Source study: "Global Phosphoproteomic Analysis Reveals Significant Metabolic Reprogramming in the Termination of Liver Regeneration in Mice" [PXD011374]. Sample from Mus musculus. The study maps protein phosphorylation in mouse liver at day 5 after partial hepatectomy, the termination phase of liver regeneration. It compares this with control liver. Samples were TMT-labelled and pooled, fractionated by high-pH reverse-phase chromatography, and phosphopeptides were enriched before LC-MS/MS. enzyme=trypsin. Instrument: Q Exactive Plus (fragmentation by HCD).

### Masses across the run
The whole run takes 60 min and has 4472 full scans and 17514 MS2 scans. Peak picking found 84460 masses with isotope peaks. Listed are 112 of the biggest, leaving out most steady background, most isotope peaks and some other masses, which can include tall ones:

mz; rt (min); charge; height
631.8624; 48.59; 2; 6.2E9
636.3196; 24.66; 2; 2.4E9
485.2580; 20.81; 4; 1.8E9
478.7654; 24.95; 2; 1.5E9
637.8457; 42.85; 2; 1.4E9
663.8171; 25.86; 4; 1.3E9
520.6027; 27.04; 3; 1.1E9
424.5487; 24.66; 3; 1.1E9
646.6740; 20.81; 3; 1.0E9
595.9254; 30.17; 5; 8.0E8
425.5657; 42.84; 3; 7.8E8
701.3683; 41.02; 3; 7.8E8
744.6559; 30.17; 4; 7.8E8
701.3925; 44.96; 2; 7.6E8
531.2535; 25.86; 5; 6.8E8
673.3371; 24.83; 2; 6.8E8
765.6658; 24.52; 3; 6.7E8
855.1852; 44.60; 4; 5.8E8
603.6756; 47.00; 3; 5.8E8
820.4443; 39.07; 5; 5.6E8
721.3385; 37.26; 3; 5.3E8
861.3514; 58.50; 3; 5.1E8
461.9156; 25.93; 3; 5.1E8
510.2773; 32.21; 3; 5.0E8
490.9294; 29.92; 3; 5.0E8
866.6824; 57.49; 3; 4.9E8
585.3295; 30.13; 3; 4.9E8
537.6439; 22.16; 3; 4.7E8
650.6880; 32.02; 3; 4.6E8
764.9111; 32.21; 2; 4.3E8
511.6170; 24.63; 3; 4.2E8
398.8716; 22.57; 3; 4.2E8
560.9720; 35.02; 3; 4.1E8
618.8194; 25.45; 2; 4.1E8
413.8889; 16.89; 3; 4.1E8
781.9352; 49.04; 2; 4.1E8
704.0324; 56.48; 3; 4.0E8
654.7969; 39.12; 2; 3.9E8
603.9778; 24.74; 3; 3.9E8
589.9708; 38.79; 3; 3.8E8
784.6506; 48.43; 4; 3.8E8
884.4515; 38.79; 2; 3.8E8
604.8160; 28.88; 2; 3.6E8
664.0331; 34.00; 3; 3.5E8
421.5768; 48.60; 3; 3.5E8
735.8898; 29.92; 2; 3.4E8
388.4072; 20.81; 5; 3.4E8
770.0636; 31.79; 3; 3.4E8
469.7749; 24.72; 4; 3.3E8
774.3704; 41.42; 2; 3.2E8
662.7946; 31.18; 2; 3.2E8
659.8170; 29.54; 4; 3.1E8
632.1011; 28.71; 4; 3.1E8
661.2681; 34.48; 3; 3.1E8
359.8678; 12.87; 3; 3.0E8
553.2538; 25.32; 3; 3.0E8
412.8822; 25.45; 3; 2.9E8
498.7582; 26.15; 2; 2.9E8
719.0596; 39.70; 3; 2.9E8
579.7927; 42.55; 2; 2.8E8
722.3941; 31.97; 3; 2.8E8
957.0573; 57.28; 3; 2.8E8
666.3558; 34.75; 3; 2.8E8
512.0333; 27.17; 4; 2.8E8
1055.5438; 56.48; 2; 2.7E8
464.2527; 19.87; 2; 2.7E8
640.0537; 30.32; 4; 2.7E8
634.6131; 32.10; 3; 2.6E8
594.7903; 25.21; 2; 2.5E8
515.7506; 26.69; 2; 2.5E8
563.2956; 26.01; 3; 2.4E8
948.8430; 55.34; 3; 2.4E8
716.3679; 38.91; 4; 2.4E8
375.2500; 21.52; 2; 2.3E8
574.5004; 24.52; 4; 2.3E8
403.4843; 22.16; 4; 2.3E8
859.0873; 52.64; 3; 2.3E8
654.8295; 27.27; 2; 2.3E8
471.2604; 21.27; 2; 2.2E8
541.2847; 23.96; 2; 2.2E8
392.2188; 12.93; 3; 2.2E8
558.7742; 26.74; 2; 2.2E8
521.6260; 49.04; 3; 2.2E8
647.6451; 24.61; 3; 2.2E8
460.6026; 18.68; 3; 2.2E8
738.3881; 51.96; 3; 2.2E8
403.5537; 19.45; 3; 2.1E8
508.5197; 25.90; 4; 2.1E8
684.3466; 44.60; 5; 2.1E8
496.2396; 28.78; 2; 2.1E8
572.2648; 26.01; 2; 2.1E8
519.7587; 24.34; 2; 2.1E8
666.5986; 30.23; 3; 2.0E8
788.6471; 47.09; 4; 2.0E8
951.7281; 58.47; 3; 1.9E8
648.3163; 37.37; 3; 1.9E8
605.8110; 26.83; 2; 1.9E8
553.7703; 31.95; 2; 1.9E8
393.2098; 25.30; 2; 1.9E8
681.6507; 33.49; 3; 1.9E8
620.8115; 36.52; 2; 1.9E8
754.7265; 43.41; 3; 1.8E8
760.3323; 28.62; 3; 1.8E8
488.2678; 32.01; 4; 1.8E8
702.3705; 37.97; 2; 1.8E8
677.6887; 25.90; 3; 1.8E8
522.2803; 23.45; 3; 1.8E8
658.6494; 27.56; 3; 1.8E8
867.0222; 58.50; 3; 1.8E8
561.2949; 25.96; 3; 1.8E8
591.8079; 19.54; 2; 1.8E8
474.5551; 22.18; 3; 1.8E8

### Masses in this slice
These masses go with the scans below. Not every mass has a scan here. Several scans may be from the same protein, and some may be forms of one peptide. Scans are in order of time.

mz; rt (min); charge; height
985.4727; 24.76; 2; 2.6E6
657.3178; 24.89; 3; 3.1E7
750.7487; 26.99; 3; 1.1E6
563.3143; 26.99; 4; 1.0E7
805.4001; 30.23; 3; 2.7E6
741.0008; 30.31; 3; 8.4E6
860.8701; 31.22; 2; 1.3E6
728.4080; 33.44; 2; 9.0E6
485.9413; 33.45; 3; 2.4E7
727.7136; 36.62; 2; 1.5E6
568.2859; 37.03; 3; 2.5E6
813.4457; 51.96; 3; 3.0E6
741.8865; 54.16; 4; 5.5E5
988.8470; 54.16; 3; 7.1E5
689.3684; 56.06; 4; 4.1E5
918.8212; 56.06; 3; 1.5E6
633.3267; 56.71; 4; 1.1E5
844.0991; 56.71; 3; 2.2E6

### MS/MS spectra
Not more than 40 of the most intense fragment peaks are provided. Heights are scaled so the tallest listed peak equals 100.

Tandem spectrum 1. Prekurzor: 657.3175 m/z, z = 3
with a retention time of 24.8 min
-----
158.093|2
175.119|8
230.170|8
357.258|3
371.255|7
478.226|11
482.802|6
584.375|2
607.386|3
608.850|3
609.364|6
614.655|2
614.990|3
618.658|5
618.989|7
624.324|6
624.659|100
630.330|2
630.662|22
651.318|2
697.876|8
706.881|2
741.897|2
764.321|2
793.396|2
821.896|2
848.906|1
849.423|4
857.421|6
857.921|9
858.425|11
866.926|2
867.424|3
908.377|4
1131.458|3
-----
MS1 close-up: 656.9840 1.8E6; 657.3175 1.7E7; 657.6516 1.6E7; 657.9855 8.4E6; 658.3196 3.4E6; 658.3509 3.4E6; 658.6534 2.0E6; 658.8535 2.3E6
Assignment: (+229.16)-GPK(+229.16)PGS(+79.97)GSGGGDSSER
Confidence: very likely
Next best: none
Source protein: Protein FAM83H (Fam83h, Q148V8)
Fragment annotation: prec-H3PO4+++ at 624.659, y(4) at 478.226, b(12)-H3PO4++ at 697.876, y(1) at 175.119, cleaved tag at 230.170, b(3)++ at 371.255, b(6)-H3PO4++ at 482.802, b(15)-H3PO4++ at 849.423, y(10) at 908.377, y(13)-H3PO4 at 1131.458, prec-H2O+++ at 651.318, y(15)-H3PO4++ at 793.396, y(1)-NH3 at 158.093, y(8) at 764.321

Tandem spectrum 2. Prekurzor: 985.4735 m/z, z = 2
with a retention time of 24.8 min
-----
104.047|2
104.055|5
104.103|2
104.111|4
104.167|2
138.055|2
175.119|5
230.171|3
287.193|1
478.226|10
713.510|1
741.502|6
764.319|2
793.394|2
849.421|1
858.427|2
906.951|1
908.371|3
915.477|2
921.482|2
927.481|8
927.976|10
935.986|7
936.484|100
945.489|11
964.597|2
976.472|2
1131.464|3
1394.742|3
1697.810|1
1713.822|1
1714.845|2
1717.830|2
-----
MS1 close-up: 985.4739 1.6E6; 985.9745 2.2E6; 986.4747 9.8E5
Same neutral mass as scan 1, in a different charge state and at about the same time. Recurring here: scan 1's y(1), y(4), y(8) and y(10).
Assignment: (+229.16)-GPK(+229.16)PGS(+79.97)GSGGGDSSER
Confidence: very likely
Next best: none
Source protein: Protein FAM83H (Fam83h, Q148V8)
Fragment annotation: prec-H3PO4++ at 936.484, y(4) at 478.226, b(3) at 741.502, y(1) at 175.119, cleaved tag at 230.171, b(12)-H3PO4 at 1394.742, y(13)-H3PO4 at 1131.464, y(10) at 908.371, b(6)-H3PO4 at 964.597, prec-H2O++ at 976.472, y(15)-H3PO4++ at 793.394, y(8) at 764.319, b(1) at 287.193, a(3) at 713.510, b(15)-H3PO4++ at 849.421

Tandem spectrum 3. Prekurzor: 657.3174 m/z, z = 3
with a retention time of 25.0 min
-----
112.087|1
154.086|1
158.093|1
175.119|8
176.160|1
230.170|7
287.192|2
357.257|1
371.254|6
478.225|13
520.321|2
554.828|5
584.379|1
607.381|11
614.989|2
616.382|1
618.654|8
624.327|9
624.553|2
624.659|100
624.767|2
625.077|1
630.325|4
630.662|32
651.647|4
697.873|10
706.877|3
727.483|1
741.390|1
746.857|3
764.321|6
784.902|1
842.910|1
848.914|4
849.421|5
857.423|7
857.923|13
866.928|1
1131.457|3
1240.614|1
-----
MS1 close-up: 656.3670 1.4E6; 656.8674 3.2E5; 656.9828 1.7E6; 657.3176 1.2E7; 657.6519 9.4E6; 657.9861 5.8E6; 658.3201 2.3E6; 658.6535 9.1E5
The same precursor as scan 1 and at about the same time. A modification may sit on another residue here, which would move the fragments between the two sites. Shared peaks include scan 1's b(3)++, y(1), y(4) and y(8).
Assignment: (+229.16)-GPK(+229.16)PGSGS(+79.97)GGGDSSER
Confidence: very likely
Next best: (+229.16)-GPK(+229.16)PGS(+79.97)GSGGGDSSER - long shot
Same sequence; the site is what is uncertain.
Source protein: Protein FAM83H (Fam83h, Q148V8)
Fragment annotation under the best match: prec-H3PO4+++ at 624.659, y(4) at 478.225, b(12)-H3PO4++ at 697.873, y(1) at 175.119, cleaved tag at 230.170, y(8) at 764.321, b(3)++ at 371.254, b(15)-H3PO4++ at 849.421, b(8)-H3PO4++ at 554.828, prec-NH3+++ at 651.647, y(13)-H3PO4 at 1131.457, b(12)++ at 746.857, b(1) at 287.192, b(7)++ at 520.321, y(1)-NH3 at 158.093, b(14)-H3PO4++ at 784.902, b(13)-H3PO4++ at 741.390, imm. R-NH3 at 112.087

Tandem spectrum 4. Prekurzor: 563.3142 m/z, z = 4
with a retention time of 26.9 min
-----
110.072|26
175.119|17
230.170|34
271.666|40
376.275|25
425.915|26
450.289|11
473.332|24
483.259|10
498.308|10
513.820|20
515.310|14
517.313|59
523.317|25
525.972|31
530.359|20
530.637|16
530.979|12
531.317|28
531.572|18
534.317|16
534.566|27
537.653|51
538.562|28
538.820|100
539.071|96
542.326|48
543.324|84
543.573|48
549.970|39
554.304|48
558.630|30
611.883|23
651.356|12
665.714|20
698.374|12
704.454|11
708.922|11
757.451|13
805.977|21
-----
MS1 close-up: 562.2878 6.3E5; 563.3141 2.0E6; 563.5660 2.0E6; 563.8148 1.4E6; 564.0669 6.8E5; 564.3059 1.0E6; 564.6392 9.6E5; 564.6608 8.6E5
Assignment: (+229.16)-RSS(+79.97)PPGHYTQK(+229.16)PK(+229.16)
Confidence: very likely
Next best: (+229.16)-RS(+79.97)SPPGHYTQK(+229.16)PK(+229.16) - long shot
Same sequence; the site is what is uncertain.
Source protein: OCIA domain-containing protein 1 (Ociad1, Q9CRD0)
Fragment annotation under the best match: prec-H3PO4++++ at 538.820, prec-H3PO4++++ M+1 at 539.071, y(10)+++ at 537.653, b(3)-H3PO4 at 542.326, b(3)-H3PO4++ at 271.666, cleaved tag at 230.170, imm. H at 110.072, y(1) at 376.275, y(2) at 473.332, y(6)++ at 611.883, y(10)++ at 805.977, y(9)++ at 757.451, y(8)++ at 708.922

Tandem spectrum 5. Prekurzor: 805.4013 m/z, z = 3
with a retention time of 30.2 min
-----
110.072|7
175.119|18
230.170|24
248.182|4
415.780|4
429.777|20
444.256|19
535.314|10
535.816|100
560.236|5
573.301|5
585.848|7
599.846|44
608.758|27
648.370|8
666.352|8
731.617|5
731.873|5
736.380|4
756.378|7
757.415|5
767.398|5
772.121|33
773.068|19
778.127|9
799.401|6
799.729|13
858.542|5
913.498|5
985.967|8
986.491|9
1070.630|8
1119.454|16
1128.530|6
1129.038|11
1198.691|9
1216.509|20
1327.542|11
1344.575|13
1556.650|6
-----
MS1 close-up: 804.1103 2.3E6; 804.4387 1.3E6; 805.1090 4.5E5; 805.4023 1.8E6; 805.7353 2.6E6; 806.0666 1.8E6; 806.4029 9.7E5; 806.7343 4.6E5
Assignment: (+229.16)-AAK(+229.16)EPDQPPC(+57.02)C(+57.02)EEPTAR
Confidence: very likely
Next best: none
Source protein: Interferon-activable protein 204 (Ifi204, P0DOV2) (or a close relative)
Fragment annotation: b(6)++ at 535.816, b(7)++ at 599.846, y(10)++ at 608.758, cleaved tag at 230.170, y(10) at 1216.509, b(4)++ at 429.777, y(4) at 444.256, y(1) at 175.119, y(9) at 1119.454, prec-NH3+++ at 799.729, y(11) at 1344.575, y(11)-NH3 at 1327.542, b(7) at 1198.691, b(8)++ at 648.370, b(13)++ at 985.967, b(6) at 1070.630, prec-H2O+++ at 799.401, y(13) at 1556.650, b(4) at 858.542, y(5) at 573.301, y(9)++ at 560.236

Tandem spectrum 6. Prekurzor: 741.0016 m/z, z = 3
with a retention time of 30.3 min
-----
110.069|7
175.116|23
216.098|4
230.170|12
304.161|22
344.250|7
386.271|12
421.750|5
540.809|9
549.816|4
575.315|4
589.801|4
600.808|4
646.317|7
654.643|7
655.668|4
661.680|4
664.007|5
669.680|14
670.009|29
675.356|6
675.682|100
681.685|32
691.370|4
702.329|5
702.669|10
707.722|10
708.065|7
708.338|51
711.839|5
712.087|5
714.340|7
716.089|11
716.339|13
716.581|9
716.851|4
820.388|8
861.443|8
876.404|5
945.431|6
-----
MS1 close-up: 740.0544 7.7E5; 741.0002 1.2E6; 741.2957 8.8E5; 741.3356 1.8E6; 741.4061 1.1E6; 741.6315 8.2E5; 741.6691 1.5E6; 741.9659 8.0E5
Assignment: (+229.16)-RPS(+79.97)LSRGDS(+79.97)TEAAAEER
Confidence: toss-up
Next best: (+229.16)-RPSLS(+79.97)RGDS(+79.97)TEAAAEER - toss-up
Same sequence; the site is what is uncertain.
Source protein: Protein FAM83H (Fam83h, Q148V8)
Fragment annotation under the best match: prec-H3PO4+++ at 708.338, y(1) at 175.116, y(2) at 304.161, b(1) at 386.271, cleaved tag at 230.170, b(8)-H3PO4++ at 540.809, y(6) at 646.317, y(9)-H3PO4 at 945.431, y(8) at 876.404, b(8)++ at 589.801

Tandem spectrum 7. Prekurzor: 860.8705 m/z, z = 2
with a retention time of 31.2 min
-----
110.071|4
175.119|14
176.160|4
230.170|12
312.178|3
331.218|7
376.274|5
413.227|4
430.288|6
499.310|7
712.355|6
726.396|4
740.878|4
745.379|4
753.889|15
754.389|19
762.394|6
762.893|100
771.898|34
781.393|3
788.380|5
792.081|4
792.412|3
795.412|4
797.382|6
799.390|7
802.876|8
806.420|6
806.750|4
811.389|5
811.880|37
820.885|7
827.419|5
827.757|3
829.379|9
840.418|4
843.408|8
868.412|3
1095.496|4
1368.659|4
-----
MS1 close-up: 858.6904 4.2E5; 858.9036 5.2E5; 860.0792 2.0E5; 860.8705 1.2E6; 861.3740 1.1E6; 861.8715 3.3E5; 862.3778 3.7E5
Assignment: (+229.16)-TVS(+79.97)SAS(+79.97)SPAMTHR
Confidence: toss-up
Next best: (+229.16)-TVS(+79.97)S(+79.97)ASSPAMTHR - long shot; (+229.16)-TVSS(+79.97)AS(+79.97)SPAMTHR - long shot; (+229.16)-TVS(+79.97)SASS(+79.97)PAMTHR - long shot
Same sequence; the site is what is uncertain.
Source protein: Anion exchange protein (Slc4a4, A7E1Z5)
Fragment annotation under the best match: prec-H3PO4++ at 811.880, y(1) at 175.119, cleaved tag at 230.170, y(7) at 799.390, b(1) at 331.218, b(3)-H3PO4 at 499.310, y(6) at 712.355, b(2) at 430.288, imm. H at 110.071, y(3) at 413.227, y(2) at 312.178, y(8)-H3PO4 at 868.412

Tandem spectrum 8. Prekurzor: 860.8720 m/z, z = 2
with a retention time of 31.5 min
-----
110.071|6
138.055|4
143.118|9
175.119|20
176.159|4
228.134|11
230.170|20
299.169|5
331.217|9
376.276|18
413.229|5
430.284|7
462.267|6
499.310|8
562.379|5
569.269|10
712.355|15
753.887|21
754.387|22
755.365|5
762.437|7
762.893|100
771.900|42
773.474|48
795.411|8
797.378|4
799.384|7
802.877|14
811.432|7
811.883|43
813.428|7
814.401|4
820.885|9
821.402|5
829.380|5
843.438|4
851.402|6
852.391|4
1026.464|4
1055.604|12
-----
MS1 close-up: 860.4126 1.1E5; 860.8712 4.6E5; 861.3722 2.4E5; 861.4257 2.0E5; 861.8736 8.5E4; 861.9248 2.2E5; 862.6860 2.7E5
Assignment: (+229.16)-TVS(+79.97)SAS(+79.97)SPAMTHR
Confidence: toss-up
Next best: (+229.16)-TVS(+79.97)S(+79.97)ASSPAMTHR - long shot; (+229.16)-TVS(+79.97)SASS(+79.97)PAMTHR - long shot
Same sequence; the site is what is uncertain.
Source protein: Anion exchange protein (Slc4a4, A7E1Z5)
Fragment annotation under the best match: prec-H3PO4++ at 811.883, y(1) at 175.119, cleaved tag at 230.170, y(6) at 712.355, b(1) at 331.217, b(3)-H3PO4 at 499.310, b(2) at 430.284, y(7) at 799.384, imm. H at 110.071, b(5) at 755.365, y(3) at 413.229, y(10)-H3PO4 at 1026.464

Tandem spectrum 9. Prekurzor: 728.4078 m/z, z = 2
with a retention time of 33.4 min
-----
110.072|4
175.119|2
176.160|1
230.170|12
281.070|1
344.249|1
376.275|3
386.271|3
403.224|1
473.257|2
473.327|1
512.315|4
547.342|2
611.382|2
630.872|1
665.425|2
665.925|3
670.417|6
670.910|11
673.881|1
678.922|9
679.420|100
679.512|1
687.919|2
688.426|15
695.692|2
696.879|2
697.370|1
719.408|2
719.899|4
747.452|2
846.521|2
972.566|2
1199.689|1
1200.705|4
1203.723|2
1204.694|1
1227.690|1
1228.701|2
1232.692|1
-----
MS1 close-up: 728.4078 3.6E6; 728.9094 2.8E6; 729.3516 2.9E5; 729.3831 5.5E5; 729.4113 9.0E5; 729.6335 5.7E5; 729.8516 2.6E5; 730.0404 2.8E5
Assignment: (+229.16)-RGS(+79.97)VSLGNK(+229.16)
Confidence: near certain
Next best: none
Source protein: Sorbitol dehydrogenase (Sord, Q64442)
Fragment annotation: prec-H3PO4++ at 679.420, cleaved tag at 230.170, prec-NH3++ at 719.899, b(3)-H3PO4 at 512.315, y(1) at 376.275, b(1) at 386.271, prec-H2O++ at 719.408, y(5) at 747.452, b(4)-H3PO4 at 611.382, y(3) at 547.342, y(8)-H3PO4 at 972.566, y(6) at 846.521

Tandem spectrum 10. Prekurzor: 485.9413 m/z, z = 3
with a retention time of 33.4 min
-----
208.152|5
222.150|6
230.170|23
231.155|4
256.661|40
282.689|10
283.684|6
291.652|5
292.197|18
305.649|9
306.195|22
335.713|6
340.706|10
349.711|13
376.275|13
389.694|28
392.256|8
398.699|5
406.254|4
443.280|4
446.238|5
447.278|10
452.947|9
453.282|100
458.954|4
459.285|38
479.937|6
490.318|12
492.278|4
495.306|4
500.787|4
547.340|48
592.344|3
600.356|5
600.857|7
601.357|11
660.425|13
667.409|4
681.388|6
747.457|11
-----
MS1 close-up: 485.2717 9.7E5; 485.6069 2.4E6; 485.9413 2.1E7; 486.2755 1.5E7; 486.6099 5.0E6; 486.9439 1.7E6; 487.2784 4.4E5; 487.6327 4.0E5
Same neutral mass as scan 9, in a different charge state and at about the same time. The peaks in common include that scan's y(1), y(3) and y(5).
Assignment: (+229.16)-RGS(+79.97)VSLGNK(+229.16)
Confidence: near certain
Next best: none
Source protein: Sorbitol dehydrogenase (Sord, Q64442)
Fragment annotation: prec-H3PO4+++ at 453.282, y(3) at 547.340, b(3)-H3PO4++ at 256.661, b(5)-H2O++ at 389.694, cleaved tag at 230.170, b(4)-H3PO4++ at 306.195, y(4) at 660.425, b(5)-H3PO4++ at 349.711, y(1) at 376.275, y(2) at 490.318, y(5) at 747.457, b(3)++ at 305.649, prec-H2O+++ at 479.937, b(2)++ at 222.150, b(5)++ at 398.699, b(6)-H2O++ at 446.238, b(6)-H3PO4++ at 406.254

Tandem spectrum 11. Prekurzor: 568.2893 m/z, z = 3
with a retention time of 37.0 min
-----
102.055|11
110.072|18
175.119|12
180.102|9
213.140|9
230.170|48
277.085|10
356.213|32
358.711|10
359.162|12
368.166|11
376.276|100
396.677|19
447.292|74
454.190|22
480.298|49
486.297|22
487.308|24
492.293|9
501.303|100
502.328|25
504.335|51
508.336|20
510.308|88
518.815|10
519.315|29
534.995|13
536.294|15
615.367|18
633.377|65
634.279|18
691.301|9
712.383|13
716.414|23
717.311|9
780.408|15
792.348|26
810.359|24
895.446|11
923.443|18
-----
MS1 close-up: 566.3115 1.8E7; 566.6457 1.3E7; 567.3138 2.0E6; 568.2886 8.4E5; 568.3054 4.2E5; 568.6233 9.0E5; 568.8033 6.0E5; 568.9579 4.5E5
Assignment: (+229.16)-GS(+79.97)PTTGLM(+15.99)EQK(+229.16)
Confidence: near certain
Next best: none
Source protein: Protein FAM83H (Fam83h, Q148V8)
Fragment annotation: y(1) at 376.276, y(3) at 633.377, y(2) at 504.335, cleaved tag at 230.170, b(2)-H3PO4 at 356.213, b(6)-H2O at 792.348, y(2)-NH3 at 487.308, b(6) at 810.359, y(4)-CH4SO at 716.414, b(2) at 454.190, y(3)-H2O at 615.367, b(7) at 923.443, b(4)-H2O at 634.279, y(4) at 780.408, b(6)-H3PO4 at 712.383, imm. E at 102.055, a(7) at 895.446

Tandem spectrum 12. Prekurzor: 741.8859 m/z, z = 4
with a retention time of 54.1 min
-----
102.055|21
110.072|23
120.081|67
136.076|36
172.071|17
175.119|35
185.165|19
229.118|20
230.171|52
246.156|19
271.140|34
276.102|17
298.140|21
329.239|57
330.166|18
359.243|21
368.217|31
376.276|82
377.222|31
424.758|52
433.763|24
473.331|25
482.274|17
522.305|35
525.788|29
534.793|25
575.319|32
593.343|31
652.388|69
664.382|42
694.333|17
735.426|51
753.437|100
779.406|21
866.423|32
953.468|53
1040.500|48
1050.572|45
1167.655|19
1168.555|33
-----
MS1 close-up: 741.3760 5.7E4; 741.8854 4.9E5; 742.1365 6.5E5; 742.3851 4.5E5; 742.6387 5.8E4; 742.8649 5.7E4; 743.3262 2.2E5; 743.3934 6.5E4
Assignment: (+229.16)-VPPETIDSVIVGNVM(+15.99)QSSSDAAYLAR
Confidence: near certain
Next best: none
Source protein: 3-ketoacyl-CoA thiolase, mitochondrial (Acaa2, Q8BWT1)
Fragment annotation: b(5) at 753.437, b(4) at 652.388, b(1) at 329.239, y(9) at 953.468, cleaved tag at 230.171, b(5)-H2O at 735.426, y(10) at 1040.500, b(8)-H2O at 1050.572, y(6) at 664.382, imm. Y at 136.076, y(4) at 522.305, y(1) at 175.119, int VGN at 271.140, y(11) at 1168.555, y(5) at 593.343, y(7) at 779.406, imm. E at 102.055, y(3) at 359.243, int ID at 229.118, y(2) at 246.156, b(9) at 1167.655, int TID at 330.166, int M(+15.99)Q at 276.102, int GN at 172.071

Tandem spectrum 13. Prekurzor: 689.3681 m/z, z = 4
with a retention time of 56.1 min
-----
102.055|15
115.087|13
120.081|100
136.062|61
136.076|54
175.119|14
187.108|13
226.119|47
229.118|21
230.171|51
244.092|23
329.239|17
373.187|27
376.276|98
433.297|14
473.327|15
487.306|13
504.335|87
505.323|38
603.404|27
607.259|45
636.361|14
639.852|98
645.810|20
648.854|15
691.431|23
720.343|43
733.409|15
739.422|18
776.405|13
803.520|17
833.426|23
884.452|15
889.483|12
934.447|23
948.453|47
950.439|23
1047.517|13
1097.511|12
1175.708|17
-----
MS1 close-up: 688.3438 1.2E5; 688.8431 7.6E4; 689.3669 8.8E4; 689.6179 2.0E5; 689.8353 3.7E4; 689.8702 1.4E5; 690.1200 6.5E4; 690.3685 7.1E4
Assignment: (+229.16)-DM(+15.99)DLIDVNEAFAPQFLSVQK(+229.16)
Confidence: near certain
Next best: none
Source protein: 3-ketoacyl-CoA thiolase, mitochondrial (Acaa2, Q8BWT1)
Fragment annotation: imm. F at 120.081, y(1) at 376.276, y(2) at 504.335, cleaved tag at 230.171, int PQ at 226.119, b(6) at 948.453, b(3) at 607.259, b(4) at 720.343, int PQF at 373.187, y(3) at 603.404, int NE at 244.092, b(5) at 833.426, int DL at 229.118, y(5) at 803.520, y(8) at 1175.708, imm. E at 102.055, b(6)-CH4SO at 884.452, b(7) at 1047.517, y(2)-NH3 at 487.306, int SV at 187.108

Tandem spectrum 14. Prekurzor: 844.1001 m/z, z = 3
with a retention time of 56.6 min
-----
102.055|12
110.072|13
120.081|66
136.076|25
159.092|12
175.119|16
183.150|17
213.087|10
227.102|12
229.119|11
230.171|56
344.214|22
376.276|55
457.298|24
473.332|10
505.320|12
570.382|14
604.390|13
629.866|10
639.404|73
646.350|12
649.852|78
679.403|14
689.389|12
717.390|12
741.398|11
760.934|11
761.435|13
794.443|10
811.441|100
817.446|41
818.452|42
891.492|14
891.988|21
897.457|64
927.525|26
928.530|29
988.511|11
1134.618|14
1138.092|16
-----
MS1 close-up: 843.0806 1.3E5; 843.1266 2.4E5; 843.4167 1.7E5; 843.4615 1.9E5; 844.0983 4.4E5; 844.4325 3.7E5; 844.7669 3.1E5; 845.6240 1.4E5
Assignment: (+229.16)-NIIS(+79.97)PPWDFRDFEVEK(+229.16)
Confidence: near certain
Next best: none
Source protein: Cell division cycle protein 16 homolog (Cdc16, Q8R349)
Fragment annotation: prec-H3PO4+++ at 811.441, y(8)++ at 649.852, b(4)-H3PO4 at 639.404, imm. F at 120.081, y(12)++ at 897.457, cleaved tag at 230.171, y(1) at 376.276, b(2) at 457.298, b(1) at 344.214, b(8)-H3PO4 at 1134.618, b(3) at 570.382, y(3) at 604.390, y(2) at 505.320, imm. W at 159.092, imm. E at 102.055, int EV at 229.119, y(14)-H3PO4++ at 988.511

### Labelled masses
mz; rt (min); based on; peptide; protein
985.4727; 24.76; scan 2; (+229.16)-GPK(+229.16)PGS(+79.97)GSGGGDSSER; Fam83h
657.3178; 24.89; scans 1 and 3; (+229.16)-GPK(+229.16)PGSGS(+79.97)GGGDSSER (site uncertain); Fam83h
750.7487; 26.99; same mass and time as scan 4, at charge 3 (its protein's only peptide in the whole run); (+229.16)-RSS(+79.97)PPGHYTQK(+229.16)PK(+229.16) (site uncertain); Ociad1 (rests on one peptide)
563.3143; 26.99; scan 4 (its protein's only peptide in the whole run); (+229.16)-RSS(+79.97)PPGHYTQK(+229.16)PK(+229.16) (site uncertain); Ociad1 (rests on one peptide)
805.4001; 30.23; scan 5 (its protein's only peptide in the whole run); (+229.16)-AAK(+229.16)EPDQPPC(+57.02)C(+57.02)EEPTAR; Ifi204 (or a close relative) (rests on one peptide)
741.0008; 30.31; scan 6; (+229.16)-RPS(+79.97)LSRGDS(+79.97)TEAAAEER (site uncertain); Fam83h
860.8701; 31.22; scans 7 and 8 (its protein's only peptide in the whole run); (+229.16)-TVS(+79.97)SAS(+79.97)SPAMTHR (site uncertain); Slc4a4 (rests on one peptide)
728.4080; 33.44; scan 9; (+229.16)-RGS(+79.97)VSLGNK(+229.16); Sord
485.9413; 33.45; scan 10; (+229.16)-RGS(+79.97)VSLGNK(+229.16); Sord
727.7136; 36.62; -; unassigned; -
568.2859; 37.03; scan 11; (+229.16)-GS(+79.97)PTTGLM(+15.99)EQK(+229.16); Fam83h
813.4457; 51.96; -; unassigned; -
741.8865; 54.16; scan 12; (+229.16)-VPPETIDSVIVGNVM(+15.99)QSSSDAAYLAR; Acaa2
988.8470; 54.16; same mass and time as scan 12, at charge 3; (+229.16)-VPPETIDSVIVGNVM(+15.99)QSSSDAAYLAR; Acaa2
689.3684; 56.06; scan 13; (+229.16)-DM(+15.99)DLIDVNEAFAPQFLSVQK(+229.16); Acaa2
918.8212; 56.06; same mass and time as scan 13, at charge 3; (+229.16)-DM(+15.99)DLIDVNEAFAPQFLSVQK(+229.16); Acaa2
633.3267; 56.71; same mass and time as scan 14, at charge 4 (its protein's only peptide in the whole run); (+229.16)-NIIS(+79.97)PPWDFRDFEVEK(+229.16); Cdc16 (rests on one peptide)
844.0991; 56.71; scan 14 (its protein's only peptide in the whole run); (+229.16)-NIIS(+79.97)PPWDFRDFEVEK(+229.16); Cdc16 (rests on one peptide)

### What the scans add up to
- Scans 1, 2, 3, 6 and 11: 3 peptides of Protein FAM83H (Fam83h, Q148V8). These scans cover residues 632-647, 925-935 and 1033-1049 of its 1209 residues.
- Scans 12 and 13: 2 peptides of 3-ketoacyl-CoA thiolase, mitochondrial (Acaa2, Q8BWT1). These scans cover residues 46-71 and 313-332 of its 397 residues.